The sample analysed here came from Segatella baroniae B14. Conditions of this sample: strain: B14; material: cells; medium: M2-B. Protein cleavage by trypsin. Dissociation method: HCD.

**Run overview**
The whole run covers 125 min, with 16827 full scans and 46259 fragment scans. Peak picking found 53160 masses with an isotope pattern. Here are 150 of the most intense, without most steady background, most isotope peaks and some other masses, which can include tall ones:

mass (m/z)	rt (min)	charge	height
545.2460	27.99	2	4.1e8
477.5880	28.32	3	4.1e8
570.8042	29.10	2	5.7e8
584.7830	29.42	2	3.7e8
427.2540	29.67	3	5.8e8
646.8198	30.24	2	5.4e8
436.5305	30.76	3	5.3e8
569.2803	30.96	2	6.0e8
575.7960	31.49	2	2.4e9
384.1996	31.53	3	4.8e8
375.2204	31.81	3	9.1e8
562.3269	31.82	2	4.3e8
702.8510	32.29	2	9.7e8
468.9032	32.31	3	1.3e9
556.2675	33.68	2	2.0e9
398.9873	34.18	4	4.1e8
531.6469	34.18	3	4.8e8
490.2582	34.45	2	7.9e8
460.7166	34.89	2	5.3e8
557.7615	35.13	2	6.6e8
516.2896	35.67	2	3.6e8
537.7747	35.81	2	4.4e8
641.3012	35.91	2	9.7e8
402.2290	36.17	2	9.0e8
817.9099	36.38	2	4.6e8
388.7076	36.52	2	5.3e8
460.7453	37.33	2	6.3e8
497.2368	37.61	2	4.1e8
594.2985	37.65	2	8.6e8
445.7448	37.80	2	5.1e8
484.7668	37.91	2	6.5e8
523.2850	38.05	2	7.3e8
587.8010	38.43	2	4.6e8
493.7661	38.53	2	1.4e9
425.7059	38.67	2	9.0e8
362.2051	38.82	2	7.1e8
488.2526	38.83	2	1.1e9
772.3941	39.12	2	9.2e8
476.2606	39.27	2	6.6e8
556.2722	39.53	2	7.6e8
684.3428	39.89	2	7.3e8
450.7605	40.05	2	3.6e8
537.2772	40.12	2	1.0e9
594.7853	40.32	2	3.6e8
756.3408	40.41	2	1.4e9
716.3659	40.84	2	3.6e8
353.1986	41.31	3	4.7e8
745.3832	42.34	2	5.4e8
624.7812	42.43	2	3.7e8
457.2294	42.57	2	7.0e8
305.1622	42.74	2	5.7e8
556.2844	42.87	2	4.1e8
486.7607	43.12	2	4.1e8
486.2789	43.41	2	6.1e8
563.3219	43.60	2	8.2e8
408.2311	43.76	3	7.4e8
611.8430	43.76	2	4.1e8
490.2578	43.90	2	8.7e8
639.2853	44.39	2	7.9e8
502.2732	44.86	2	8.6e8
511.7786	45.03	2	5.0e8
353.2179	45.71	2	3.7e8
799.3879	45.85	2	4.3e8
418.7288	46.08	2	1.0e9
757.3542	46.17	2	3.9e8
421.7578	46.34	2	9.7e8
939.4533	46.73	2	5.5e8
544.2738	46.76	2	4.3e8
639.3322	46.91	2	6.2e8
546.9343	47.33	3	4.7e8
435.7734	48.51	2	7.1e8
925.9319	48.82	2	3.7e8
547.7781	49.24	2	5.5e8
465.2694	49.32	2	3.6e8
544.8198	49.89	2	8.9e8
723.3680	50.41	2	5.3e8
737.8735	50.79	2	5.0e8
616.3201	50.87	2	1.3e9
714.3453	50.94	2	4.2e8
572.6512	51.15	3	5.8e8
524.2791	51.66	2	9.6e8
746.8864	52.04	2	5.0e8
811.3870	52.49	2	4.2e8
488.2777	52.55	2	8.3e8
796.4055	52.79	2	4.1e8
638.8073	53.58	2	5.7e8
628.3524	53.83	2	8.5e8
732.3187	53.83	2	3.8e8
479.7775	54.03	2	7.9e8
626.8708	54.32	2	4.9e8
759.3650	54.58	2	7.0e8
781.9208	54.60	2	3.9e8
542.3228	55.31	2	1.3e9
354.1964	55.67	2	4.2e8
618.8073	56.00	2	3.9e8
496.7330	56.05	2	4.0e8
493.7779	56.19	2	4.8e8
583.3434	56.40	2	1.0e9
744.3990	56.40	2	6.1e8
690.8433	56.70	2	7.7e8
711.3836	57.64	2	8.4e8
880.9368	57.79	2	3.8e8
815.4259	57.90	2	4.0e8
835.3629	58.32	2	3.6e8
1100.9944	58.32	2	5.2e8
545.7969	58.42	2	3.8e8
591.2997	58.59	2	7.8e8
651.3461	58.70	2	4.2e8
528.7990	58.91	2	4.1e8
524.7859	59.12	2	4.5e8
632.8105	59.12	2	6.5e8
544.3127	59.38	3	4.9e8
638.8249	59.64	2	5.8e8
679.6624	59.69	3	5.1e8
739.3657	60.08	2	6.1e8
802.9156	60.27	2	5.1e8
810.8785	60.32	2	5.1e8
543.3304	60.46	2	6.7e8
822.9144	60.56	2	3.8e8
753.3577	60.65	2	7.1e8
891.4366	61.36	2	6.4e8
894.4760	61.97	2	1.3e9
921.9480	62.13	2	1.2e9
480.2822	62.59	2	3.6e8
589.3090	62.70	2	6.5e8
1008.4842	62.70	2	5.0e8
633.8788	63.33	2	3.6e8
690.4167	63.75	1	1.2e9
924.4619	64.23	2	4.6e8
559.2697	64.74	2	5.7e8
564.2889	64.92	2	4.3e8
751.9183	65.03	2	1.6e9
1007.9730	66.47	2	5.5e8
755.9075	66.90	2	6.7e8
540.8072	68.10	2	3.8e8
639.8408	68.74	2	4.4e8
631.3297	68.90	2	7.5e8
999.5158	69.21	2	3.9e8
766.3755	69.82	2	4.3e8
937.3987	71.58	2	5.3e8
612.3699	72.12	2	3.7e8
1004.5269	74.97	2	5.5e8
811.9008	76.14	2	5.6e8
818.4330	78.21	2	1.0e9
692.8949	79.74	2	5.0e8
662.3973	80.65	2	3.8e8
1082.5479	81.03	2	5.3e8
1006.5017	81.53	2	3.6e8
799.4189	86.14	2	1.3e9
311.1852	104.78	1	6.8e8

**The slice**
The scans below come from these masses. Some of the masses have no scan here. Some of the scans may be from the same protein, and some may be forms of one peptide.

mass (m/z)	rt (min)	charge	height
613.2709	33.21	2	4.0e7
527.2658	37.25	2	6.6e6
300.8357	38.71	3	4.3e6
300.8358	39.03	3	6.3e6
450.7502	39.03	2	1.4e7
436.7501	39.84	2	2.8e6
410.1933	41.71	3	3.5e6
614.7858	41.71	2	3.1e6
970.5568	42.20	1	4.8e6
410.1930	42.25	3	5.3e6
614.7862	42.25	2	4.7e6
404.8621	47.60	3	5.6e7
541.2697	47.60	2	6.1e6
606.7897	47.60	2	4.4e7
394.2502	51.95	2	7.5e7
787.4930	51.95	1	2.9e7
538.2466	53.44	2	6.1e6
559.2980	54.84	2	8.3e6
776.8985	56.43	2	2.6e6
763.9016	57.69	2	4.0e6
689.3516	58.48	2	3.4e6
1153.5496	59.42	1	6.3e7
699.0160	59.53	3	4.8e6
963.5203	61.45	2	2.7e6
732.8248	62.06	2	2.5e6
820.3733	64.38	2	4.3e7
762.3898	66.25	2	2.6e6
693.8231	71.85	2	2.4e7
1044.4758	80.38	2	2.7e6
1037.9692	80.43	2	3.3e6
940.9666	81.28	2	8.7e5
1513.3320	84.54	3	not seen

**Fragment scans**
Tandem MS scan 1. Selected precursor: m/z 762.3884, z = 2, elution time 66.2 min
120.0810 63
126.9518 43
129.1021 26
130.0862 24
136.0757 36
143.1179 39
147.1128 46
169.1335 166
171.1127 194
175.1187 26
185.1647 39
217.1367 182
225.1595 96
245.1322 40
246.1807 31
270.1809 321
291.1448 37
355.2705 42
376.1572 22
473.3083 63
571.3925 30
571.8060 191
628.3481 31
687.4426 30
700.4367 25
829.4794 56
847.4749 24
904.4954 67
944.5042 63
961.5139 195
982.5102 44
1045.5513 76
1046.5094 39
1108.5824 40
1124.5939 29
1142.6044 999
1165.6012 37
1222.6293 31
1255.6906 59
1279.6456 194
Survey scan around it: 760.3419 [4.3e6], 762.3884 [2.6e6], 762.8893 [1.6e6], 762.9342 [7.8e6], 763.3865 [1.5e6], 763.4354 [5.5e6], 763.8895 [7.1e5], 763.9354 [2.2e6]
Possible peptides:
1. IMGGGFGGC[Carbamidomethyl]TINLVK (prob. 0.99)
From: Galactokinase (galK, D8DYQ9, Segatella baroniae)
Annotation:
- immonium F, 120.0810
- y1-H2O, 129.1021
- y1-NH3, 130.0862
- y1, 147.1128
- a2, 217.1367
- b2, 245.1322
- y2, 246.1807
- y4, 473.3083
- y6, 687.4426
- y7, 847.4749
- y8, 904.4954
- y9, 961.5139
- y10, 1108.5824
- y11, 1165.6012
- y12, 1222.6293
- y13, 1279.6456
Further peaks fit a co-eluting peptide: VAVIPTDEEIVIAR (2+), giving b2 171.1127, y1 175.1187, b3 270.1809, y5 571.3925, y6 700.4367, y7 829.4794, y8 944.5042, y9 1045.5513, y10 1142.6044, y11 1255.6906

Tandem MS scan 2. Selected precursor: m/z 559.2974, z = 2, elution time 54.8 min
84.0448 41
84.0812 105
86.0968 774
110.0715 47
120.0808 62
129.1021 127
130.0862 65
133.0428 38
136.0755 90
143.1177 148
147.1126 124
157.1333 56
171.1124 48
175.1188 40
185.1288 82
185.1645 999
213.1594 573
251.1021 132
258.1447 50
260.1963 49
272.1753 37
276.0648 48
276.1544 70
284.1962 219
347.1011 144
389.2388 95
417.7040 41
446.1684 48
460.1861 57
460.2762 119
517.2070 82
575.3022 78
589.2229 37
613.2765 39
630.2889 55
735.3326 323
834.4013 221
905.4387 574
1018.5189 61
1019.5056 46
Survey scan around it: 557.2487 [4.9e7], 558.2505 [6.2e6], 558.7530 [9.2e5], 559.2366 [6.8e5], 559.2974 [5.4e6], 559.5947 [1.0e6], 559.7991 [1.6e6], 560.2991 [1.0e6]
Possible peptides:
1. VLAVC[Carbamidomethyl]DALEK (prob. 0.99)
From: Galactokinase (galK, D8DYQ9, Segatella baroniae)
Annotation:
- immonium E-H2O, 84.0448
- immonium K-NH3, 84.0812
- immonium L/I, 86.0968
- y1-H2O, 129.1021
- y1-NH3, 130.0862
- immonium C(cam), 133.0428
- internal AV-CO, 143.1177
- y1, 147.1126
- internal LA-CO, 157.1333
- internal AV, 171.1124
- internal LA, 185.1288
- a2, 185.1645
- b2, 213.1594
- y2-H2O, 258.1447
- internal C[Carbamidomethyl]D, 276.0648
- y2, 276.1544
- b3, 284.1962
- internal C[Carbamidomethyl]DA, 347.1011
- y3, 389.2388
- y7 2+, 417.7040
- internal AVC[Carbamidomethyl]D, 446.1684
- internal C[Carbamidomethyl]DAL, 460.1861
- y4, 460.2762
- y5, 575.3022
- y6, 735.3326
- y7, 834.4013
- y8, 905.4387
- y9, 1018.5189

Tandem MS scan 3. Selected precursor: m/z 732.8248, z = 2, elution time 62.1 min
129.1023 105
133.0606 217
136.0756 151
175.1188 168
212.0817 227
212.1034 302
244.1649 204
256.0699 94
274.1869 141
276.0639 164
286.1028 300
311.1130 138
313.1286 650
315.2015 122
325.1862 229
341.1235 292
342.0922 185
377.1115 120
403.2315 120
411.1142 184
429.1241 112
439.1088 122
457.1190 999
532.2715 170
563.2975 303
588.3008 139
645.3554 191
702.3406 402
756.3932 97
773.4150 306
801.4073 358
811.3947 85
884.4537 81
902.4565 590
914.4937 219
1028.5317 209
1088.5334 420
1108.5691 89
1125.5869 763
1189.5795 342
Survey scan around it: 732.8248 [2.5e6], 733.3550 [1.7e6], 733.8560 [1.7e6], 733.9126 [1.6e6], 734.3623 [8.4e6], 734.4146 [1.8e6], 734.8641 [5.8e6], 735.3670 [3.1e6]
Possible peptides:
1. DC[Carbamidomethyl]TWEQLEEVR (prob. 0.99)
From: Galactokinase (galK, D8DYQ9, Segatella baroniae)
Annotation:
- y1, 175.1188
- y2, 274.1869
- b2, 276.0639
- b3, 377.1115
- y3, 403.2315
- y4, 532.2715
- y5, 645.3554
- y6-NH3, 756.3932
- y6, 773.4150
- y7-H2O, 884.4537
- y7, 902.4565
- y8, 1088.5334
- y9, 1189.5795

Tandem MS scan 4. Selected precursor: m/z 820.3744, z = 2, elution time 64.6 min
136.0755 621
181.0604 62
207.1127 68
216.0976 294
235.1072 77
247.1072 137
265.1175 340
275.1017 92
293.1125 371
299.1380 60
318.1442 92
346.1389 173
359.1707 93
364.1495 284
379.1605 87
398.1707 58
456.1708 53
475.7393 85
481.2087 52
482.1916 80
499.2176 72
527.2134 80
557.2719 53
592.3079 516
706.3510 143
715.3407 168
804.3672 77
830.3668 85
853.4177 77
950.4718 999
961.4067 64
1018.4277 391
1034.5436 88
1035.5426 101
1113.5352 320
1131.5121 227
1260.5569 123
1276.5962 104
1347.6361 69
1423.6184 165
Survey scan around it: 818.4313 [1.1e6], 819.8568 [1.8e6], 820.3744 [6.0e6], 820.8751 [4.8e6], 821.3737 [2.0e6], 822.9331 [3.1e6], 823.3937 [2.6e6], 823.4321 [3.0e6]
Possible peptides:
1. EYAYYPFNPQGYK (prob. 0.99)
From: Galactokinase (galK, D8DYQ9, Segatella baroniae)
Annotation:
- immonium Y, 136.0755
- internal YA-CO, 207.1127
- internal YA, 235.1072
- a2, 265.1175
- b2-H2O, 275.1017
- b2, 293.1125
- b3-H2O, 346.1389
- internal PFN, 359.1707
- b3, 364.1495
- internal YAY, 398.1707
- y8 2+, 475.7393
- a4, 499.2176
- b4, 527.2134
- y9 2+, 557.2719
- y5, 592.3079
- y6, 706.3510
- y7, 853.4177
- y8, 950.4718
- y9, 1113.5352
- y10, 1276.5962
- y11, 1347.6361
Further peaks fit a co-eluting peptide: SQYELGMDYEFTR (2+), giving b2 216.0976, b3 379.1605, y5 715.3407, y6 830.3668, y7 961.4067, y8 1018.4277, y9 1131.5121, y10 1260.5569, y11 1423.6184

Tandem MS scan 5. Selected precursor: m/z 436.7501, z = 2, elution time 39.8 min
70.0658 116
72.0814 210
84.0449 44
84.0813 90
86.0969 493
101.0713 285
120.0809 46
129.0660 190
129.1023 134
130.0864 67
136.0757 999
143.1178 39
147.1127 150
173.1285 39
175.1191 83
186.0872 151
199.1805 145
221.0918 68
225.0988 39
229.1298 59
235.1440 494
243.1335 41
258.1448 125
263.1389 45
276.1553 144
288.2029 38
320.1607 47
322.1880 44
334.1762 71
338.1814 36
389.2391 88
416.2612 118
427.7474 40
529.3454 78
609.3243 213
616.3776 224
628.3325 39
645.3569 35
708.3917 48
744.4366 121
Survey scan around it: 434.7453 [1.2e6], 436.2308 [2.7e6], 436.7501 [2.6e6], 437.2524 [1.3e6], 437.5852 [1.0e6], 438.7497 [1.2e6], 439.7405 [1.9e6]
Possible peptides:
1. GAGASIQLR (prob. 0.99)
From: Outer membrane protein (PBR_0516, D8DT22, Segatella baroniae)
Annotation:
- immonium Q-NH3, 84.0449
- immonium L/I, 86.0969
- a2, 101.0713
- b2, 129.0660
- y1, 175.1191
- b3, 186.0872
- y2, 288.2029
- y3, 416.2612
- prec-H2O 2+, 427.7474
- y4, 529.3454
- y5, 616.3776
- y7, 744.4366

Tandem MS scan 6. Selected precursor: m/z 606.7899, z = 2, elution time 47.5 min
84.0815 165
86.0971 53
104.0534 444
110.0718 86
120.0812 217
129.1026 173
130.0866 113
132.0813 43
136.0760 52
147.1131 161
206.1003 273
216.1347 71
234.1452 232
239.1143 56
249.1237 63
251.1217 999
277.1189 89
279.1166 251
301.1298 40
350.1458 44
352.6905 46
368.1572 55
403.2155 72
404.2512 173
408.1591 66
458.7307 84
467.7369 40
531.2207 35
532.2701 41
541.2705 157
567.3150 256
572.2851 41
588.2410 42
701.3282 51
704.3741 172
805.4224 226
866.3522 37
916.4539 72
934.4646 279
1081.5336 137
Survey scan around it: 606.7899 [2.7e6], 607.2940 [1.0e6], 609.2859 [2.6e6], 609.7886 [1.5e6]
Possible peptides:
1. MFETHYGLSK (prob. 0.99)
From: Galactokinase (galK, D8DYQ9, Segatella baroniae)
Annotation:
- immonium K-NH3, 84.0815
- immonium L/I, 86.0971
- immonium M, 104.0534
- immonium H, 110.0718
- immonium F, 120.0812
- y1-H2O, 129.1026
- y1-NH3, 130.0866
- immonium Y, 136.0760
- y1, 147.1131
- y2-H2O, 216.1347
- y2, 234.1452
- internal TH, 239.1143
- internal FE-CO, 249.1237
- a2, 251.1217
- internal FE, 277.1189
- b2, 279.1166
- internal HY, 301.1298
- internal ETH-H2O, 350.1458
- y6 2+, 352.6905
- internal ETH, 368.1572
- y7 2+, 403.2155
- y4, 404.2512
- b3, 408.1591
- y8-H2O 2+, 458.7307
- y8 2+, 467.7369
- internal ETHY, 531.2207
- y9-H2O 2+, 532.2701
- y9 2+, 541.2705
- y5, 567.3150
- y6, 704.3741
- y7, 805.4224
- b7, 866.3522
- y8-H2O, 916.4539
- y8, 934.4646
- y9, 1081.5336

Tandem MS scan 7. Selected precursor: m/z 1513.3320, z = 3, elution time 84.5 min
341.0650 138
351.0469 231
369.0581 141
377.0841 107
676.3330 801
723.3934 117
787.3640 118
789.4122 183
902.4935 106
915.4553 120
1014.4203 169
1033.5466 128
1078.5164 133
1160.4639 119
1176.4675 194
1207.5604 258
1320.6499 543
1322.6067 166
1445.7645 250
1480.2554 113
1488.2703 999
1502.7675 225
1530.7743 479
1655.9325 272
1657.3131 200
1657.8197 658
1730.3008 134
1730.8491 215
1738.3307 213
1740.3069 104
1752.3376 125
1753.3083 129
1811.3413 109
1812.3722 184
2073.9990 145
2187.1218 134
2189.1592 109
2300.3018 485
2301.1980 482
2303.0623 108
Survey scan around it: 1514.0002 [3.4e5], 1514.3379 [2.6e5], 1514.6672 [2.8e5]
Possible peptides: not identified

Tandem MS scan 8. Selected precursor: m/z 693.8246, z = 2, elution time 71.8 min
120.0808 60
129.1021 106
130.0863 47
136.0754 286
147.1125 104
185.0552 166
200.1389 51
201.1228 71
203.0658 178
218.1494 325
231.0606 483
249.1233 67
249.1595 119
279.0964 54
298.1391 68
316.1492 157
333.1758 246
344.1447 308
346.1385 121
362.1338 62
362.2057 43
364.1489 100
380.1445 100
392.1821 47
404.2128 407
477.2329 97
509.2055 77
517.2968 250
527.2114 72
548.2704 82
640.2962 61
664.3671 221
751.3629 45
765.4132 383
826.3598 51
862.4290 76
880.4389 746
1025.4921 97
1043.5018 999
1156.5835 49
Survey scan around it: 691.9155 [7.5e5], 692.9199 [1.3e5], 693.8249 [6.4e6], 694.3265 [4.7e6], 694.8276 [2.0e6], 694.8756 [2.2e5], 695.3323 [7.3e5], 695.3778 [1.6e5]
Possible peptides:
1. DDIYDTFIADAK (prob. 0.99)
From: Galactokinase (galK, D8DYQ9, Segatella baroniae)
Annotation:
- immonium F, 120.0808
- y1-H2O, 129.1021
- y1-NH3, 130.0863
- immonium Y, 136.0754
- y1, 147.1125
- y2-H2O, 200.1389
- y2-NH3, 201.1228
- a2, 203.0658
- y2, 218.1494
- b2, 231.0606
- internal TF, 249.1233
- internal YD, 279.0964
- a3, 316.1492
- y3, 333.1758
- b3, 344.1447
- internal DTF-H2O, 346.1385
- internal YDT-H2O, 362.1338
- internal TFI, 362.2057
- internal DTF, 364.1489
- internal YDT, 380.1445
- internal DIY, 392.1821
- y4, 404.2128
- internal DTFI, 477.2329
- y5, 517.2968
- internal YDTF, 527.2114
- y6, 664.3671
- y7, 765.4132
- y8-H2O, 862.4290
- y8, 880.4389
- y9-H2O, 1025.4921
- y9, 1043.5018
- y10, 1156.5835

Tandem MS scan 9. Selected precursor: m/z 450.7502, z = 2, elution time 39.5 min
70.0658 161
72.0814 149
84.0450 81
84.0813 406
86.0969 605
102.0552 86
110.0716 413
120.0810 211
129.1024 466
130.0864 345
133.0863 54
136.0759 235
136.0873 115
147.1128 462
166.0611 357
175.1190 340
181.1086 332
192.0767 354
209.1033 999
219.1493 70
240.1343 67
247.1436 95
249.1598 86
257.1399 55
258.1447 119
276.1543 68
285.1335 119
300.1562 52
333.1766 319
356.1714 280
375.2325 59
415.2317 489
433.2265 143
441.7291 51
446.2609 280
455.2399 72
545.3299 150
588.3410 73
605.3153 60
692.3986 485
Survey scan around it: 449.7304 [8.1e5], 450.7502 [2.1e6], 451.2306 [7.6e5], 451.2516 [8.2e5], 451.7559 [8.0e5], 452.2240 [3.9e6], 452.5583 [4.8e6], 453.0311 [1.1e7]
Possible peptides:
1. AHFVLGEK (prob. 0.99)
From: Galactokinase (galK, D8DYQ9, Segatella baroniae)
Annotation:
- immonium V, 72.0814
- immonium E-H2O, 84.0450
- immonium K-NH3, 84.0813
- immonium L/I, 86.0969
- immonium E, 102.0552
- immonium H, 110.0716
- immonium F, 120.0810
- y1-H2O, 129.1024
- y1-NH3, 130.0864
- y1, 147.1128
- a2, 181.1086
- b2, 209.1033
- internal FV-CO, 219.1493
- internal FV, 247.1436
- internal HF-CO, 257.1399
- y2-H2O, 258.1447
- y2, 276.1543
- internal HF, 285.1335
- internal LGE, 300.1562
- y3, 333.1766
- b3, 356.1714
- y7 2+, 415.2317
- y4, 446.2609
- b4, 455.2399
- y5, 545.3299
- y6, 692.3986

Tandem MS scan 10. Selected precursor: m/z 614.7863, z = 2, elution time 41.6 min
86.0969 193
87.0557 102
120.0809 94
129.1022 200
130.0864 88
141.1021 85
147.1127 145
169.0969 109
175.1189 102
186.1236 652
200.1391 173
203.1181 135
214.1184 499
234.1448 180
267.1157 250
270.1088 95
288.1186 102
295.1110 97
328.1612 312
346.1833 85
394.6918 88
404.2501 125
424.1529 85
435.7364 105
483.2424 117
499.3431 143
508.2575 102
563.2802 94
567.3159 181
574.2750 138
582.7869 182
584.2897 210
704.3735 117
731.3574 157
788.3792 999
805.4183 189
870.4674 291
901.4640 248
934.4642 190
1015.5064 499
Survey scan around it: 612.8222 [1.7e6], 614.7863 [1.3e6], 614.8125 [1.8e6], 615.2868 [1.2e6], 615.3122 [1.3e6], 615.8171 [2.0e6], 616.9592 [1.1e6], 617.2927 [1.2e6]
Compared with scan 6, this peptide measures about 15.99 Da heavier. The peaks in common include that scan's y1, y2, y4, y5, y6, y7 and y8. Shifted by that mass: that scan's b2 to 295.1110, b3 to 424.1529.
Possible peptides:
1. M[Oxidation]FETHYGLSK (prob. 0.99)
From: Galactokinase (galK, D8DYQ9, Segatella baroniae)
Annotation:
- immonium L/I, 86.0969
- immonium F, 120.0809
- y1-H2O, 129.1022
- y1-NH3, 130.0864
- y1, 147.1127
- y2, 234.1448
- a2, 267.1157
- b2, 295.1110
- y4, 404.2501
- b3, 424.1529
- y5, 567.3159
- prec-CH4SO 2+, 582.7869
- y6, 704.3735
- y7, 805.4183
- y8, 934.4642
Further peaks fit a co-eluting peptide: NVNIGFTHNGR (2+), giving y1 175.1189, b2 214.1184, b3 328.1612, y3 346.1833, y4 483.2424, y5 584.2897, y6 731.3574, y7 788.3792, y8 901.4640, y9 1015.5064

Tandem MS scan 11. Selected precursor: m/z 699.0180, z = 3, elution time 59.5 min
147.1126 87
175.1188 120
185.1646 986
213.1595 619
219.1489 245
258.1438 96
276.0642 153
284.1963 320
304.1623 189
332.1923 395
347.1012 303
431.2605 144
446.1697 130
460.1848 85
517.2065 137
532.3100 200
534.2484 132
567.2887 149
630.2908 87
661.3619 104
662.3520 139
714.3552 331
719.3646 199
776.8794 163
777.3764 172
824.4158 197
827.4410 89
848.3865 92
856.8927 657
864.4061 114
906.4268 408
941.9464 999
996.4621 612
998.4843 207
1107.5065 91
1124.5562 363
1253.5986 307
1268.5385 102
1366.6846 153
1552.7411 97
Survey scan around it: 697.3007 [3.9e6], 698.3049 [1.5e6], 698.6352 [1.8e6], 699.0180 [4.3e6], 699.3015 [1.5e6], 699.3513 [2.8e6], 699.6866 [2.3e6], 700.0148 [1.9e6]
Against scan 2, the neutral mass is about 977.45 Da heavier. Shared peaks include that scan's b2, b3 and y1. Moved by the same mass, divided by the ion's charge: scan 2's y2 to 1253.5986 (y11 here), y3 to 1366.6846 (y12 here), y5 to 1552.7411 (y14 here), y7 2+ to 906.4268 (y16 2+ here).
Possible peptides:
1. VLAVC[Carbamidomethyl]DALEKGDYETVGQK (prob. 0.99)
From: Galactokinase (galK, D8DYQ9, Segatella baroniae)
Annotation:
- y1, 147.1126
- a2, 185.1646
- b2, 213.1595
- y2-NH3, 258.1438
- internal C[Carbamidomethyl]D, 276.0642
- b3, 284.1963
- y3, 332.1923
- internal C[Carbamidomethyl]DA, 347.1012
- y4, 431.2605
- internal AVC[Carbamidomethyl]D, 446.1697
- internal C[Carbamidomethyl]DAL, 460.1848
- y5, 532.3100
- y13 2+, 719.3646
- y14 2+, 776.8794
- y14 2+ isotope, 777.3764
- y7, 824.4158
- y15-NH3 2+, 848.3865
- y15 2+, 856.8927
- y16 2+, 906.4268
- y17 2+, 941.9464
- y9, 996.4621
- y18 2+, 998.4843
- y10, 1124.5562
- y11, 1253.5986
- y12, 1366.6846
- y14, 1552.7411

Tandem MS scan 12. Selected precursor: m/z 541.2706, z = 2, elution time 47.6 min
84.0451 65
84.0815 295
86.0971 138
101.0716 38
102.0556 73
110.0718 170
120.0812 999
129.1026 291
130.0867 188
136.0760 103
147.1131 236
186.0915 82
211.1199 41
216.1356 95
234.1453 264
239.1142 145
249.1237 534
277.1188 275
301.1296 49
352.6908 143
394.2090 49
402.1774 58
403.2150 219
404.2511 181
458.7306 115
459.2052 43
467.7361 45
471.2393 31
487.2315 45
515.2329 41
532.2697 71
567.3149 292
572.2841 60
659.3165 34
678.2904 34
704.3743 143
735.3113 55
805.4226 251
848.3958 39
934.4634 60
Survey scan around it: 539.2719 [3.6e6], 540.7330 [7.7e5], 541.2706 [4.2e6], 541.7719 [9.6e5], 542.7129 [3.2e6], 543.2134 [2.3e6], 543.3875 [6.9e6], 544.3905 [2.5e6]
Relative to scan 6, this peptide measures about 131.04 Da lighter. The two peak together, so the shorter may have broken off the longer in the ion source. Shared peaks include that scan's y4, y5, y6, y6 2+, y7, y7 2+, y8 and y8 2+. Shifted by that mass: that scan's b3 to 277.1188 (b2 here), b7 to 735.3113 (b6 here).
Possible peptides:
1. FETHYGLSK (prob. 0.99)
From: Galactokinase (galK, D8DYQ9, Segatella baroniae)
Annotation:
- immonium E-H2O, 84.0451
- immonium K-NH3, 84.0815
- immonium L/I, 86.0971
- immonium E, 102.0556
- immonium H, 110.0718
- immonium F, 120.0812
- y1-H2O, 129.1026
- y1-NH3, 130.0867
- immonium Y, 136.0760
- y1, 147.1131
- internal TH-CO, 211.1199
- y2-H2O, 216.1356
- y2, 234.1453
- internal TH, 239.1142
- a2, 249.1237
- b2, 277.1188
- internal HY, 301.1296
- y6 2+, 352.6908
- y7-H2O 2+, 394.2090
- internal THY, 402.1774
- y7 2+, 403.2150
- y4, 404.2511
- y8-H2O 2+, 458.7306
- y8 2+, 467.7361
- internal HYGL, 471.2393
- prec-H2O 2+, 532.2697
- y5, 567.3149
- b5, 678.2904
- y6, 704.3743
- b6, 735.3113
- y7, 805.4226
- b7, 848.3958
- y8, 934.4634

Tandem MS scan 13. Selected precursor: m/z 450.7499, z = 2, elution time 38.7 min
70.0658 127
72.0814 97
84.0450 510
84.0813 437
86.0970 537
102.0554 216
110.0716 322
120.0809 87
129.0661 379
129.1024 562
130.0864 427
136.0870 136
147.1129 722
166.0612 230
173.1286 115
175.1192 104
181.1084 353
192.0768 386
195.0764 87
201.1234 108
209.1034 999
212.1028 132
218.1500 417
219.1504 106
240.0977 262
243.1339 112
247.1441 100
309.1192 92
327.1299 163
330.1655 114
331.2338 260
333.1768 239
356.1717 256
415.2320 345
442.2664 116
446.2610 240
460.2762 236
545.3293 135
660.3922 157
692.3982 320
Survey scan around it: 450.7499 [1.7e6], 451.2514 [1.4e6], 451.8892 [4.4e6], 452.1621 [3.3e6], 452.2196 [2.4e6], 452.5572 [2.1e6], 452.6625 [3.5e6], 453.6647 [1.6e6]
The same precursor as scan 9. Shared peaks include that scan's b2, b3, y1, y3, y4, y5, y6 and y7 2+.
Possible peptides:
1. AHFVLGEK (prob. 0.99)
From: Galactokinase (galK, D8DYQ9, Segatella baroniae)
Annotation:
- immonium V, 72.0814
- immonium E-H2O, 84.0450
- immonium K-NH3, 84.0813
- immonium L/I, 86.0970
- immonium E, 102.0554
- immonium H, 110.0716
- immonium F, 120.0809
- y1-H2O, 129.1024
- y1-NH3, 130.0864
- y1, 147.1129
- a2, 181.1084
- b2, 209.1034
- internal FV-CO, 219.1504
- internal FV, 247.1441
- y3, 333.1768
- b3, 356.1717
- y7 2+, 415.2320
- y4, 446.2610
- y5, 545.3293
- y6, 692.3982

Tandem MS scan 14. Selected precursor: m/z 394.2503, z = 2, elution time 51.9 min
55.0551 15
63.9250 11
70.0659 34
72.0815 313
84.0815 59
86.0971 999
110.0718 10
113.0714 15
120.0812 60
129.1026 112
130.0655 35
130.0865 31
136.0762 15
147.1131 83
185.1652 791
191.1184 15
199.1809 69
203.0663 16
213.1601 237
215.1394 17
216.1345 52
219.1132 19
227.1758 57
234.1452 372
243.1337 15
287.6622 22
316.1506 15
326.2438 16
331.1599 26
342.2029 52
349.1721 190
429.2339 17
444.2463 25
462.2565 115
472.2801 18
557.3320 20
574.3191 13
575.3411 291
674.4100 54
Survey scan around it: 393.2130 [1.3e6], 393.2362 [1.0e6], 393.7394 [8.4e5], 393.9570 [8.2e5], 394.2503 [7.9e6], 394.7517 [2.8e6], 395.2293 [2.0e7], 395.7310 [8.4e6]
Possible peptides:
1. LVLLDSK (prob. 0.98)
From: Galactokinase (galK, D8DYQ9, Segatella baroniae)
Annotation:
- immonium V, 72.0815
- immonium K-NH3, 84.0815
- immonium L/I, 86.0971
- y1-H2O, 129.1026
- y1-NH3, 130.0865
- y1, 147.1131
- a2, 185.1652
- internal LL-CO, 199.1809
- internal DS, 203.0663
- b2, 213.1601
- y2-H2O, 216.1345
- internal LL, 227.1758
- y2, 234.1452
- internal LDS, 316.1506
- b3, 326.2438
- y3-H2O, 331.1599
- internal LLD, 342.2029
- y3, 349.1721
- internal LLDS, 429.2339
- y4-H2O, 444.2463
- y4, 462.2565
- y5-H2O, 557.3320
- y5, 575.3411
- y6, 674.4100

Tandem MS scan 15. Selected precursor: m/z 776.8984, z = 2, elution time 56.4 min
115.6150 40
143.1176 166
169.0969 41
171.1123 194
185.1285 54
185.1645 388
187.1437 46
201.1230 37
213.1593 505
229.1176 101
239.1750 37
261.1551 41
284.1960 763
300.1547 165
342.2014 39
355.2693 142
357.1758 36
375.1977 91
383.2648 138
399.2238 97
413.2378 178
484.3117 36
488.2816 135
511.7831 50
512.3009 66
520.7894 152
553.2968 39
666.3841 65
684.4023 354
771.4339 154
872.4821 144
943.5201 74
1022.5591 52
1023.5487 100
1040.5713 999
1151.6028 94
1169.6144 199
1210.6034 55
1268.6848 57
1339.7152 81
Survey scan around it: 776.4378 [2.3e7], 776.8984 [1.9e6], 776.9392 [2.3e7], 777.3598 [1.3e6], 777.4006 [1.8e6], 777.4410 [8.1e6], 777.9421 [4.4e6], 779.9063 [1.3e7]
Possible peptides:
1. TLQSGESIQSLYAR (prob. 0.60)
2. another sequence or form (prob. 0.40)
From: Outer membrane protein (PBR_0516, D8DT22, Segatella baroniae), if the peptide is right
Annotation:
- a2, 187.1437
- y11, 1210.6034
Further peaks fit a co-eluting peptide: VIAVEPATSPVLNGGK (2+), giving b2 213.1593, y3 261.1551, b3 284.1960, y4 375.1977, b4 383.2648, y5 488.2816, y7 684.4023, y8 771.4339, y9 872.4821, y10 943.5201, y11 1040.5713, y12 1169.6144, y13 1268.6848, y14 1339.7152

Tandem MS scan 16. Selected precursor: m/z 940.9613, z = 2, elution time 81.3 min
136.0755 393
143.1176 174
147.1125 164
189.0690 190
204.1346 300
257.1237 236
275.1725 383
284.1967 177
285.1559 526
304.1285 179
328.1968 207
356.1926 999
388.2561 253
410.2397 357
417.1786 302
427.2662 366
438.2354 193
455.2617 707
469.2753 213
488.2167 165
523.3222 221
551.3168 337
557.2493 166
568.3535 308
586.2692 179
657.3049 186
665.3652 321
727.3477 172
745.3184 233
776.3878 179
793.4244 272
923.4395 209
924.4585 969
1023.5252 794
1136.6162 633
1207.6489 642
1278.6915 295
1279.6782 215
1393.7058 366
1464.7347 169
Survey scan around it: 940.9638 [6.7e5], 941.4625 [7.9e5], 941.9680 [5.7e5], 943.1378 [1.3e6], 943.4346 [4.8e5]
Possible peptides:
1. MGLDADAALVMQNYLAGK (prob. 0.99)
From: Outer membrane protein (PBR_0516, D8DT22, Segatella baroniae)
Annotation:
- immonium Y, 136.0755
- y1, 147.1125
- b2, 189.0690
- y2, 204.1346
- y3, 275.1725
- internal ALV, 284.1967
- y4, 388.2561
- b4, 417.1786
- b5, 488.2167
- y5, 551.3168
- y6, 665.3652
- b8, 745.3184
- y7-NH3, 776.3878
- y7, 793.4244
- y8, 924.4585
- y9, 1023.5252
- y10, 1136.6162
- y11, 1207.6489
- y12, 1278.6915
- y13, 1393.7058
- y14, 1464.7347

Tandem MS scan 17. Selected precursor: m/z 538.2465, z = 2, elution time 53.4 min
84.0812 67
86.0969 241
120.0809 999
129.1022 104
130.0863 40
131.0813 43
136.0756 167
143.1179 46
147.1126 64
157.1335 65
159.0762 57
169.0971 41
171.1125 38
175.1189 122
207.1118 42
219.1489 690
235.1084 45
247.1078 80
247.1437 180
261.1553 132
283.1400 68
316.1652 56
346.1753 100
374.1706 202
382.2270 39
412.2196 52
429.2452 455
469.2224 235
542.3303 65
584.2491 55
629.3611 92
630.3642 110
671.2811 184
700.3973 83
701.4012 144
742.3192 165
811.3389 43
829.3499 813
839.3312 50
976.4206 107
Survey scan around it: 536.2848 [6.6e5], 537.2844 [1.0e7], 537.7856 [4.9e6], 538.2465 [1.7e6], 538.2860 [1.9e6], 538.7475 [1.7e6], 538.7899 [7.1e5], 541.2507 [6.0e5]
Possible peptides:
1. VFSASDYMR (prob. 0.99)
From: Outer membrane protein (PBR_0516, D8DT22, Segatella baroniae)
Annotation:
- immonium F, 120.0809
- internal SA-CO, 131.0813
- immonium Y, 136.0756
- internal SA, 159.0762
- y1, 175.1189
- internal FS-CO, 207.1118
- a2, 219.1489
- internal FS, 235.1084
- b2, 247.1437
- b3-H2O, 316.1652
- y3, 469.2224
- y4, 584.2491
- y5, 671.2811
- y6, 742.3192
- y7-H2O, 811.3389
- y7, 829.3499
- y8, 976.4206

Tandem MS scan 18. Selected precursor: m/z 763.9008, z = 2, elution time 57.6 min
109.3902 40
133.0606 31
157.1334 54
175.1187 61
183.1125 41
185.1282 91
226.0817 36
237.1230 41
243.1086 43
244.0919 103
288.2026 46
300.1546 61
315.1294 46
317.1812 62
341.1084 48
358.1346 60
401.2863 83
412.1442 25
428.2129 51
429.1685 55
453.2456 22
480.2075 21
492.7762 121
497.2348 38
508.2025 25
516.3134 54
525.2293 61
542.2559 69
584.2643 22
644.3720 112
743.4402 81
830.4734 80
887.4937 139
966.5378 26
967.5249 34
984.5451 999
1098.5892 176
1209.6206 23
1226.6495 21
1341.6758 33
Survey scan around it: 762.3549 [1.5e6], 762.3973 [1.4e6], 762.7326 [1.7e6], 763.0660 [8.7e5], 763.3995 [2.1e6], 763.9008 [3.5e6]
Possible peptides:
1. IADQNPGSVQDILR at M+1 (prob. 0.99)
From: Outer membrane protein (PBR_0516, D8DT22, Segatella baroniae)
Annotation:
- a2, 157.1334
- y1, 175.1187
- b2, 185.1282
- internal QN, 243.1086
- internal DQ, 244.0919
- y2, 288.2026
- b3, 300.1546
- internal ADQ, 315.1294
- internal DQN, 358.1346
- y3, 401.2863
- b4, 428.2129
- y9 2+, 492.7762
- y4, 516.3134
- b5-NH3, 525.2293
- b5, 542.2559
- internal PGSVQD, 584.2643
- y5, 644.3720
- y6, 743.4402
- y7, 830.4734
- y8, 887.4937
- y9-H2O, 966.5378
- y9-NH3, 967.5249
- y9, 984.5451
- y10, 1098.5892
- y11-NH3, 1209.6206
- y11, 1226.6495
- y12, 1341.6758

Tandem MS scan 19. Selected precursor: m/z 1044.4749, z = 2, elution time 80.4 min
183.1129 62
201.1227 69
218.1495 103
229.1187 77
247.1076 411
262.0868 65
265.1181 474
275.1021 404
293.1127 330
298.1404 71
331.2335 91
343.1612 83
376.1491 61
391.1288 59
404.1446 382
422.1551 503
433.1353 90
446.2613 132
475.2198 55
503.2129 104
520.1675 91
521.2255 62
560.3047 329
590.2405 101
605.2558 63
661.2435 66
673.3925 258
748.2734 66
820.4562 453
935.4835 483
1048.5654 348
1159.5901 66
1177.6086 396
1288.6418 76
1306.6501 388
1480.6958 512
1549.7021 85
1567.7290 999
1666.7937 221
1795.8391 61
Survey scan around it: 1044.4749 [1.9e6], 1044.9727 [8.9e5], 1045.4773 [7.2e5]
Possible peptides:
1. EYEVSC[Propionamide]EELDFLNDIAK (prob. 0.90)
From: Galactokinase (galK, D8DYQ9, Segatella baroniae)
Annotation:
- y2-NH3, 201.1227
- y2, 218.1495
- internal EV, 229.1187
- internal SC[Propionamide], 262.0868
- a2, 265.1181
- b2-H2O, 275.1021
- b2, 293.1127
- y3, 331.2335
- internal LND, 343.1612
- internal SC[Propionamide]E, 391.1288
- b3-H2O, 404.1446
- b3, 422.1551
- internal C[Propionamide]EE, 433.1353
- y4, 446.2613
- b4-H2O, 503.2129
- internal SC[Propionamide]EE, 520.1675
- b4, 521.2255
- y5, 560.3047
- b5-H2O, 590.2405
- y6, 673.3925
- y7, 820.4562
- y8, 935.4835
- y9, 1048.5654
- y10-H2O, 1159.5901
- y10, 1177.6086
- y11-H2O, 1288.6418
- y11, 1306.6501
- y12, 1480.6958
- y13, 1567.7290
- y14, 1666.7937
- y15, 1795.8391

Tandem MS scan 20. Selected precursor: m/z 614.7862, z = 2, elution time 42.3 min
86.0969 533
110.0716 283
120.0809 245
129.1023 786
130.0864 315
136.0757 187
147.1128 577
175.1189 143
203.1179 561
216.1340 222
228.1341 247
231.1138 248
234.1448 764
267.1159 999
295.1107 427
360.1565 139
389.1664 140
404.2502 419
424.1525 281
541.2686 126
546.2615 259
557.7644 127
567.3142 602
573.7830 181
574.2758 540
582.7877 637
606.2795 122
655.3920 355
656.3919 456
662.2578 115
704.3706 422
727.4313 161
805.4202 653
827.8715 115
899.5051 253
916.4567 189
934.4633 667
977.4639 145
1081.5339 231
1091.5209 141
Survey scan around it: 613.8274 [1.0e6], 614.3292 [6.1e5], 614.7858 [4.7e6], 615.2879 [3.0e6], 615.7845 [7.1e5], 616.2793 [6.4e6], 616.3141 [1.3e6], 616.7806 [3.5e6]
Same precursor as scan 10. Shared peaks include that scan's b3, y1, y2, y4, y5, y6, y7 and y8.
Possible peptides:
1. M[Oxidation]FETHYGLSK (prob. 0.99)
From: Galactokinase (galK, D8DYQ9, Segatella baroniae)
Annotation:
- immonium L/I, 86.0969
- immonium H, 110.0716
- immonium F, 120.0809
- y1-H2O, 129.1023
- y1-NH3, 130.0864
- immonium Y, 136.0757
- y1, 147.1128
- y2-H2O, 216.1340
- b2-CH4SO, 231.1138
- y2, 234.1448
- a2, 267.1159
- b2, 295.1107
- b3-CH4SO, 360.1565
- y4, 404.2502
- b3, 424.1525
- y9 2+, 541.2686
- y5, 567.3142
- prec-CH4SO 2+, 582.7877
- prec-NH3 2+, 606.2795
- b5, 662.2578
- y6, 704.3706
- y7, 805.4202
- y8-H2O, 916.4567
- y8, 934.4633
- y9, 1081.5339

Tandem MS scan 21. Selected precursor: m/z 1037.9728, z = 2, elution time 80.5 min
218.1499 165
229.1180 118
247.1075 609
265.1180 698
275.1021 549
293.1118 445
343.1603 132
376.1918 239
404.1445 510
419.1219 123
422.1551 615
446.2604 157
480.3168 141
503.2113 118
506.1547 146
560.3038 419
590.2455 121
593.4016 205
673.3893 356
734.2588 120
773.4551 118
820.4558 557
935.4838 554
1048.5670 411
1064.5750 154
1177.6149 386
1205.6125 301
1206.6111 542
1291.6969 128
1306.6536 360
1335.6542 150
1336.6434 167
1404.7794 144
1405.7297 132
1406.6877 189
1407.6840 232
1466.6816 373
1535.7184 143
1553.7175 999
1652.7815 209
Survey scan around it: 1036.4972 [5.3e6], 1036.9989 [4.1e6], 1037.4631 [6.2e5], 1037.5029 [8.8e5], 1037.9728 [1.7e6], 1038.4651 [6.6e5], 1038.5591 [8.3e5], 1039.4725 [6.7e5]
Possible peptides:
1. EYEVSC[Carbamidomethyl]EELDFLNDIAK at M+1 (prob. 0.99)
From: Galactokinase (galK, D8DYQ9, Segatella baroniae)
Annotation:
- y2, 218.1499
- internal EV, 229.1180
- a2, 265.1180
- b2-H2O, 275.1021
- b2, 293.1118
- internal LND, 343.1603
- b3-H2O, 404.1445
- internal C[Carbamidomethyl]EE, 419.1219
- b3, 422.1551
- y4, 446.2604
- b4-H2O, 503.2113
- internal SC[Carbamidomethyl]EE, 506.1547
- y5, 560.3038
- b5-H2O, 590.2455
- y6, 673.3893
- y7, 820.4558
- y8, 935.4838
- y9, 1048.5670
- y10, 1177.6149
- y11, 1306.6536
- y12, 1466.6816
- y13, 1553.7175
- y14, 1652.7815

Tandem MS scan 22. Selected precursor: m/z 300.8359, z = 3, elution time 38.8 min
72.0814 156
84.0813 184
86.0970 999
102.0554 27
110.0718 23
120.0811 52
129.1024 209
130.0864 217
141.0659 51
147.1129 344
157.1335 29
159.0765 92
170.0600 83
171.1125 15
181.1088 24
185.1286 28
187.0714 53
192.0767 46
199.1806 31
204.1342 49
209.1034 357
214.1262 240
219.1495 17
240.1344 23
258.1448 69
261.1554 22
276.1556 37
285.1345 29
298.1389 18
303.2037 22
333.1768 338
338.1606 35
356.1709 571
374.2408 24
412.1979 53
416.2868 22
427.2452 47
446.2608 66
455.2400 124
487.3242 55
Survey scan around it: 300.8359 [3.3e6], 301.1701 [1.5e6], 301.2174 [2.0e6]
Same neutral mass as scan 9, at another charge. Recurring here: scan 9's b2, b3, b4, y1, y2, y3 and y4.
Possible peptides:
1. AHFVLGEK (prob. 0.99)
From: Galactokinase (galK, D8DYQ9, Segatella baroniae)
Annotation:
- immonium V, 72.0814
- immonium K-NH3, 84.0813
- immonium L/I, 86.0970
- immonium E, 102.0554
- immonium H, 110.0718
- immonium F, 120.0811
- y1-H2O, 129.1024
- y1-NH3, 130.0864
- y1, 147.1129
- internal GE-CO, 159.0765
- internal LG, 171.1125
- a2, 181.1088
- internal GE, 187.0714
- b2, 209.1034
- y2-H2O, 258.1448
- y2, 276.1556
- internal HF, 285.1345
- y3, 333.1768
- b3-H2O, 338.1606
- b3, 356.1709
- a4, 427.2452
- y4, 446.2608
- b4, 455.2400

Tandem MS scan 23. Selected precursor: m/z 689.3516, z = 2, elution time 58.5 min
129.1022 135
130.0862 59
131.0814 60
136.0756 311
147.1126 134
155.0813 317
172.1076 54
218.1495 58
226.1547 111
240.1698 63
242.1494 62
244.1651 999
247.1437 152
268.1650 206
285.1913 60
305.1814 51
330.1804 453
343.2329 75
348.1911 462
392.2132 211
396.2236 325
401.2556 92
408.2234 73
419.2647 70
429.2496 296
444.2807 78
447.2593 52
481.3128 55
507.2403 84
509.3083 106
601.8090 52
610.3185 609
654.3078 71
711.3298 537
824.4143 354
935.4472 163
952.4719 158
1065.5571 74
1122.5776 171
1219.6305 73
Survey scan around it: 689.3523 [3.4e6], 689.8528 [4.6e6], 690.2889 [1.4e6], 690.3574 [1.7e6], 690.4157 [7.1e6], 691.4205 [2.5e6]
Possible peptides:
1. GTPGLQIGFDSSAK (prob. 0.99)
From: Outer membrane protein (PBR_0516, D8DT22, Segatella baroniae)
Annotation:
- y1-H2O, 129.1022
- y1-NH3, 130.0862
- a2, 131.0814
- y1, 147.1126
- y2, 218.1495
- internal PGL, 268.1650
- y3, 305.1814
- y4, 392.2132
- internal PGLQ, 396.2236
- b5-H2O, 408.2234
- y5, 507.2403
- internal PGLQI, 509.3083
- y12-NH3 2+, 601.8090
- y12 2+, 610.3185
- y6, 654.3078
- y7, 711.3298
- y8, 824.4143
- y9-NH3, 935.4472
- y9, 952.4719
- y10, 1065.5571
- y11, 1122.5776
- y12, 1219.6305

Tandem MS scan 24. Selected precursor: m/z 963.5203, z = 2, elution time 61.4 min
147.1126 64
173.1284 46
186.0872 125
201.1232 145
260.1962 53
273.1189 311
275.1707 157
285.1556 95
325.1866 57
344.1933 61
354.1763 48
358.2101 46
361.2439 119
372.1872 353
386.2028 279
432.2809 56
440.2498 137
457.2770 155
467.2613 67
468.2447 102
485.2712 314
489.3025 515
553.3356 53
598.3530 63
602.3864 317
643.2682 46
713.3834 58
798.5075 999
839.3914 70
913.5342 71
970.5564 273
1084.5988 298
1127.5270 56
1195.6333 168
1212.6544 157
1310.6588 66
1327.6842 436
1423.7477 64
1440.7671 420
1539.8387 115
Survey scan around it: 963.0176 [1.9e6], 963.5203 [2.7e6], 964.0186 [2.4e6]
Possible peptides:
1. ISGQVLDQNGDPVIGATIK at M+1 (prob. 0.99)
From: Outer membrane protein (PBR_0516, D8DT22, Segatella baroniae)
Annotation:
- y1, 147.1126
- a2, 173.1284
- internal GQ, 186.0872
- b2, 201.1232
- y2, 260.1962
- internal SGQ, 273.1189
- internal GQV, 285.1556
- a4, 358.2101
- y3, 361.2439
- internal SGQV, 372.1872
- b4, 386.2028
- y4, 432.2809
- a5, 457.2770
- b5-H2O, 467.2613
- b5-NH3, 468.2447
- b5, 485.2712
- y5, 489.3025
- b6, 598.3530
- y6, 602.3864
- b7, 713.3834
- y8, 798.5075
- y9, 913.5342
- y10, 970.5564
- y11, 1084.5988
- b11, 1127.5270
- y12-NH3, 1195.6333
- y12, 1212.6544
- y13-NH3, 1310.6588
- y13, 1327.6842
- y14-NH3, 1423.7477
- y14, 1440.7671
- y15, 1539.8387

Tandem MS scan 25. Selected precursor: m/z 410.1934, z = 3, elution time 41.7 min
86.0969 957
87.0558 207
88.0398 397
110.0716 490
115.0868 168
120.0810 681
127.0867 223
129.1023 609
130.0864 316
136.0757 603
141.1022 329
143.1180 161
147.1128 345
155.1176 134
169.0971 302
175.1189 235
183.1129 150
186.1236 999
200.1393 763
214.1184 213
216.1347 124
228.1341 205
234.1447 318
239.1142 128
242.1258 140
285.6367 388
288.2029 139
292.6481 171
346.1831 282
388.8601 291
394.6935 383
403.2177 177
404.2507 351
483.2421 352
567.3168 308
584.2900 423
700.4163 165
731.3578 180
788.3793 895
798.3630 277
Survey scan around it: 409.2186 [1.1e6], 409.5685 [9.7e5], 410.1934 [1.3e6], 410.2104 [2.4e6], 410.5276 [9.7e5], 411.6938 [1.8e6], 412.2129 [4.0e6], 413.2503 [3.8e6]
Same neutral mass as scan 10, at another charge and at about the same time. The peaks in common include that scan's y1, y2, y4 and y5.
Possible peptides:
1. M[Oxidation]FETHYGLSK (prob. 0.99)
From: Galactokinase (galK, D8DYQ9, Segatella baroniae)
Annotation:
- immonium L/I, 86.0969
- immonium H, 110.0716
- immonium F, 120.0810
- y1-H2O, 129.1023
- y1-NH3, 130.0864
- immonium Y, 136.0757
- y1, 147.1128
- y2-H2O, 216.1347
- y2, 234.1447
- internal TH, 239.1142
- prec-CH4SO 3+, 388.8601
- y7 2+, 403.2177
- y4, 404.2507
- y5, 567.3168
Further peaks fit a co-eluting peptide: NVNIGFTHNGR (3+), giving y1 175.1189, b2 214.1184, y3 346.1831, y4 483.2421, y5 584.2900, y6 731.3578, y7 788.3793

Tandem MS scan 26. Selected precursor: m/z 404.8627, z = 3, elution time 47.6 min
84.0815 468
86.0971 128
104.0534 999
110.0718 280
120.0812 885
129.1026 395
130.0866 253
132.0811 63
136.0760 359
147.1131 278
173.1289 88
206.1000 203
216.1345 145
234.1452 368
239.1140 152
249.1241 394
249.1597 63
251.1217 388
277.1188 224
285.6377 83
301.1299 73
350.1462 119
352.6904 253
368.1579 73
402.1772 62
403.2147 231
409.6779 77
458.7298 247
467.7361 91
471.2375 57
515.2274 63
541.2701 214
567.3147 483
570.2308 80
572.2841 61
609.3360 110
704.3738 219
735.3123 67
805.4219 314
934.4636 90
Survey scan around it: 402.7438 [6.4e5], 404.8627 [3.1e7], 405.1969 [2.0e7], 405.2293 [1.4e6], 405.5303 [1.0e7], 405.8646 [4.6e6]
Same neutral mass as scan 6, in a different charge state and at about the same time. The peaks in common include that scan's y5, y6, y6 2+, y7, y7 2+, y8, y8 2+ and y9 2+.
Possible peptides:
1. MFETHYGLSK (prob. 0.99)
From: Galactokinase (galK, D8DYQ9, Segatella baroniae)
Annotation:
- immonium K-NH3, 84.0815
- immonium L/I, 86.0971
- immonium M, 104.0534
- immonium H, 110.0718
- immonium F, 120.0812
- y1-H2O, 129.1026
- y1-NH3, 130.0866
- immonium Y, 136.0760
- y1, 147.1131
- y2-H2O, 216.1345
- y2, 234.1452
- internal TH, 239.1140
- internal FE-CO, 249.1241
- a2, 251.1217
- internal FE, 277.1188
- internal HY, 301.1299
- internal ETH-H2O, 350.1462
- y6 2+, 352.6904
- internal ETH, 368.1579
- internal THY, 402.1772
- y7 2+, 403.2147
- y8-H2O 2+, 458.7298
- y8 2+, 467.7361
- internal HYGL, 471.2375
- internal FETH, 515.2274
- y9 2+, 541.2701
- y5, 567.3147
- y6, 704.3738
- y7, 805.4219
- y8, 934.4636

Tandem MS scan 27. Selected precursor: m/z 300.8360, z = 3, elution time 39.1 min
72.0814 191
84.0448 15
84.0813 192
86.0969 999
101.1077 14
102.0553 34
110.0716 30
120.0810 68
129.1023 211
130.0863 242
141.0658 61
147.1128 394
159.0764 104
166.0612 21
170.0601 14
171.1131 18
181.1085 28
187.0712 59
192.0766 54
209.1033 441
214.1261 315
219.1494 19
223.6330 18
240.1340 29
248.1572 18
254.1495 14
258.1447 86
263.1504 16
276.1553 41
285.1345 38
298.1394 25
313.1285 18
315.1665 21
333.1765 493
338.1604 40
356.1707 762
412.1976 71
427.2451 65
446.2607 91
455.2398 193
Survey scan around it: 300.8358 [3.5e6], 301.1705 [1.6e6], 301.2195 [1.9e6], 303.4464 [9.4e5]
The same precursor as scan 22 and at about the same time. Shared peaks include that scan's b2, b3, b4, y1, y2, y3 and y4.
Possible peptides:
1. AHFVLGEK (prob. 0.99)
From: Galactokinase (galK, D8DYQ9, Segatella baroniae)
Annotation:
- immonium V, 72.0814
- immonium E-H2O, 84.0448
- immonium K-NH3, 84.0813
- immonium L/I, 86.0969
- immonium K, 101.1077
- immonium E, 102.0553
- immonium H, 110.0716
- immonium F, 120.0810
- y1-H2O, 129.1023
- y1-NH3, 130.0863
- y1, 147.1128
- internal GE-CO, 159.0764
- internal LG, 171.1131
- a2, 181.1085
- internal GE, 187.0712
- b2, 209.1033
- y4 2+, 223.6330
- y2-H2O, 258.1447
- y2, 276.1553
- internal HF, 285.1345
- y3-H2O, 315.1665
- y3, 333.1765
- b3-H2O, 338.1604
- b3, 356.1707
- a4, 427.2451
- y4, 446.2607
- b4, 455.2398

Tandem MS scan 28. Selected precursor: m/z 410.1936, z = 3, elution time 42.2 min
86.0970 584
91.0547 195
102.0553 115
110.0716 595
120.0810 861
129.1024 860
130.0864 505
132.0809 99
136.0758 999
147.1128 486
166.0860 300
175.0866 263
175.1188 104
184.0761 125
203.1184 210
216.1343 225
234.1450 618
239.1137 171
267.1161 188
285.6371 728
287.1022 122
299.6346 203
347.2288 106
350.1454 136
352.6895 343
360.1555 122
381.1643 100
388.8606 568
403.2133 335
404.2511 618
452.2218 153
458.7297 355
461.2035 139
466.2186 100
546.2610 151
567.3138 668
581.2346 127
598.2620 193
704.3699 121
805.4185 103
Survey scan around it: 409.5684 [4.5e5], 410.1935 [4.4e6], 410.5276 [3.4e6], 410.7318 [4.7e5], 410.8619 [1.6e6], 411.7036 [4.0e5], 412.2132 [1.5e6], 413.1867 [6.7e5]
The same precursor as scan 25. The peaks in common include that scan's y1, y2, y4, y5 and y7 2+.
Possible peptides:
1. M[Oxidation]FETHYGLSK (prob. 0.99)
From: Galactokinase (galK, D8DYQ9, Segatella baroniae)
Annotation:
- immonium L/I, 86.0970
- immonium E, 102.0553
- immonium H, 110.0716
- immonium F, 120.0810
- y1-H2O, 129.1024
- y1-NH3, 130.0864
- immonium Y, 136.0758
- y1, 147.1128
- y2-H2O, 216.1343
- y2, 234.1450
- internal TH, 239.1137
- a2, 267.1161
- y3, 347.2288
- y6 2+, 352.6895
- b3-CH4SO, 360.1555
- prec-CH4SO 3+, 388.8606
- y7 2+, 403.2133
- y4, 404.2511
- y8-H2O 2+, 458.7297
- b4-CH4SO, 461.2035
- y5, 567.3138
- b5-CH4SO, 598.2620
- y6, 704.3699
- y7, 805.4185

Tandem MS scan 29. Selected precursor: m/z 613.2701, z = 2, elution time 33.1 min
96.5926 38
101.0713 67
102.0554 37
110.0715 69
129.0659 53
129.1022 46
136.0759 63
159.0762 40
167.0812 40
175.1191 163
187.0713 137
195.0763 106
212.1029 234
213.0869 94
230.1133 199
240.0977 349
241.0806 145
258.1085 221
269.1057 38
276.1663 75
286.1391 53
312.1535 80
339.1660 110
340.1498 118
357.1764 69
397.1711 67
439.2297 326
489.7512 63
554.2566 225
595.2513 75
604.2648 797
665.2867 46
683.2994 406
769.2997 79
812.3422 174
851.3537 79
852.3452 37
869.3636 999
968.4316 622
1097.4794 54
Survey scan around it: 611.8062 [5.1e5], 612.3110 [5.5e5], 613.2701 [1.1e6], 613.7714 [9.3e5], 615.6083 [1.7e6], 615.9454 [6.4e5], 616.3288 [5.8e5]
Possible peptides:
1. QEVGEEDYTR (prob. 0.99)
From: Galactokinase (galK, D8DYQ9, Segatella baroniae)
Annotation:
- a1, 101.0713
- immonium E, 102.0554
- immonium Y, 136.0759
- internal GE-CO, 159.0762
- y1, 175.1191
- internal GE, 187.0713
- a2, 230.1133
- b2-H2O, 240.0977
- b2-NH3, 241.0806
- b2, 258.1085
- y2, 276.1663
- internal EVG, 286.1391
- b3-H2O, 339.1660
- b3-NH3, 340.1498
- b3, 357.1764
- b4-NH3, 397.1711
- y3, 439.2297
- y4, 554.2566
- prec-H2O 2+, 604.2648
- y5-H2O, 665.2867
- y5, 683.2994
- b7-H2O, 769.2997
- y6, 812.3422
- y7-H2O, 851.3537
- y7-NH3, 852.3452
- y7, 869.3636
- y8, 968.4316
- y9, 1097.4794

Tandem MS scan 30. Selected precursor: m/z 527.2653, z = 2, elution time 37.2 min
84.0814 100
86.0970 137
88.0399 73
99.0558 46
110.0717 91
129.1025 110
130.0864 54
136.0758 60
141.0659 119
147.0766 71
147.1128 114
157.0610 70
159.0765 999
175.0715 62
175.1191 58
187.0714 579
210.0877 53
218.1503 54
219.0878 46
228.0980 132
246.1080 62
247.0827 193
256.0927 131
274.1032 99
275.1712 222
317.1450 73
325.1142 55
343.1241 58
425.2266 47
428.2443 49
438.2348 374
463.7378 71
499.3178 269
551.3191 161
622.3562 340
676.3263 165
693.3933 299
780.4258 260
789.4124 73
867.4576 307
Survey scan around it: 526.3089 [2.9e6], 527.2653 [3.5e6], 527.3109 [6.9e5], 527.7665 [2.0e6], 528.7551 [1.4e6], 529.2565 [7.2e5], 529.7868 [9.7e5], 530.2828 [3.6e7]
Possible peptides:
1. DASSAAIYGAK (prob. 0.99)
From: Outer membrane protein (PBR_0516, D8DT22, Segatella baroniae)
Annotation:
- immonium K-NH3, 84.0814
- immonium L/I, 86.0970
- a1, 88.0399
- y1-H2O, 129.1025
- y1-NH3, 130.0864
- immonium Y, 136.0758
- internal SS-CO, 147.0766
- y1, 147.1128
- internal SS-H2O, 157.0610
- a2, 159.0765
- internal SS, 175.0715
- b2, 187.0714
- y2, 218.1503
- a3, 246.1080
- b3-H2O, 256.0927
- b3, 274.1032
- y3, 275.1712
- internal ASSA, 317.1450
- b4-H2O, 343.1241
- y9-H2O 2+, 425.2266
- y4, 438.2348
- y5, 551.3191
- y6, 622.3562
- y7, 693.3933
- y8, 780.4258
- y9, 867.4576

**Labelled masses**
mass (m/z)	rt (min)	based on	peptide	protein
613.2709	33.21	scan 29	QEVGEEDYTR	galK
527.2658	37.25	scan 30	DASSAAIYGAK	Outer membrane protein (D8DT22)
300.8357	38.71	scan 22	AHFVLGEK	galK
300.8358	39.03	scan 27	AHFVLGEK	galK
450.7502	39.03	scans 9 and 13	AHFVLGEK	galK
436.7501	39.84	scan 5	GAGASIQLR	Outer membrane protein (D8DT22)
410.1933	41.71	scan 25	M[Oxidation]FETHYGLSK	galK
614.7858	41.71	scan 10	M[Oxidation]FETHYGLSK	galK
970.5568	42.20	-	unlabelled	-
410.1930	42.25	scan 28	M[Oxidation]FETHYGLSK	galK
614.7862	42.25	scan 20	M[Oxidation]FETHYGLSK	galK
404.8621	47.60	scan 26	MFETHYGLSK	galK
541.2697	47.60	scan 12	FETHYGLSK	galK
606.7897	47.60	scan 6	MFETHYGLSK	galK
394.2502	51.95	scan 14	LVLLDSK	galK
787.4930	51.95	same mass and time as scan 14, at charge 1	LVLLDSK	galK
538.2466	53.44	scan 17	VFSASDYMR	Outer membrane protein (D8DT22)
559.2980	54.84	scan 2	VLAVC[Carbamidomethyl]DALEK	galK
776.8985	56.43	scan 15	TLQSGESIQSLYAR (uncertain)	Outer membrane protein (D8DT22), if the peptide is right
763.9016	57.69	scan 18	IADQNPGSVQDILR at M+1	Outer membrane protein (D8DT22)
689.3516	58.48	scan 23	GTPGLQIGFDSSAK	Outer membrane protein (D8DT22)
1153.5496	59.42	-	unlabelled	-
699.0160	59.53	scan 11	VLAVC[Carbamidomethyl]DALEKGDYETVGQK	galK
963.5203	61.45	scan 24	ISGQVLDQNGDPVIGATIK at M+1	Outer membrane protein (D8DT22)
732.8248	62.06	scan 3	DC[Carbamidomethyl]TWEQLEEVR	galK
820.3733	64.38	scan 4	EYAYYPFNPQGYK	galK
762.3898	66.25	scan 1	IMGGGFGGC[Carbamidomethyl]TINLVK	galK
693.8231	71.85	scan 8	DDIYDTFIADAK	galK
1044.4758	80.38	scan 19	EYEVSC[Propionamide]EELDFLNDIAK	galK
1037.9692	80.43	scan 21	EYEVSC[Carbamidomethyl]EELDFLNDIAK at M+1	galK
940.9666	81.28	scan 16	MGLDADAALVMQNYLAGK	Outer membrane protein (D8DT22)
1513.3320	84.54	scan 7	unlabelled	-

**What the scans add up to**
- Scans 1, 2, 3, 4, 6, 8, 9, 10, 11, 12, 13, 14, 19, 20, 21, 22, 25, 26, 27, 28 and 29: 12 peptides of Galactokinase (galK, D8DYQ9, Segatella baroniae). These scans cover residues 192-211, 249-277, 280-325 and 334-360 of its 386 residues.
- Scans 5, 16, 17, 18, 23, 24 and 30: 7 peptides of Outer membrane protein (PBR_0516, D8DT22, Segatella baroniae). These scans cover residues 29-47, 130-166, 209-219, 256-264 and 335-352 of its 397 residues. Scan 15 may belong here too.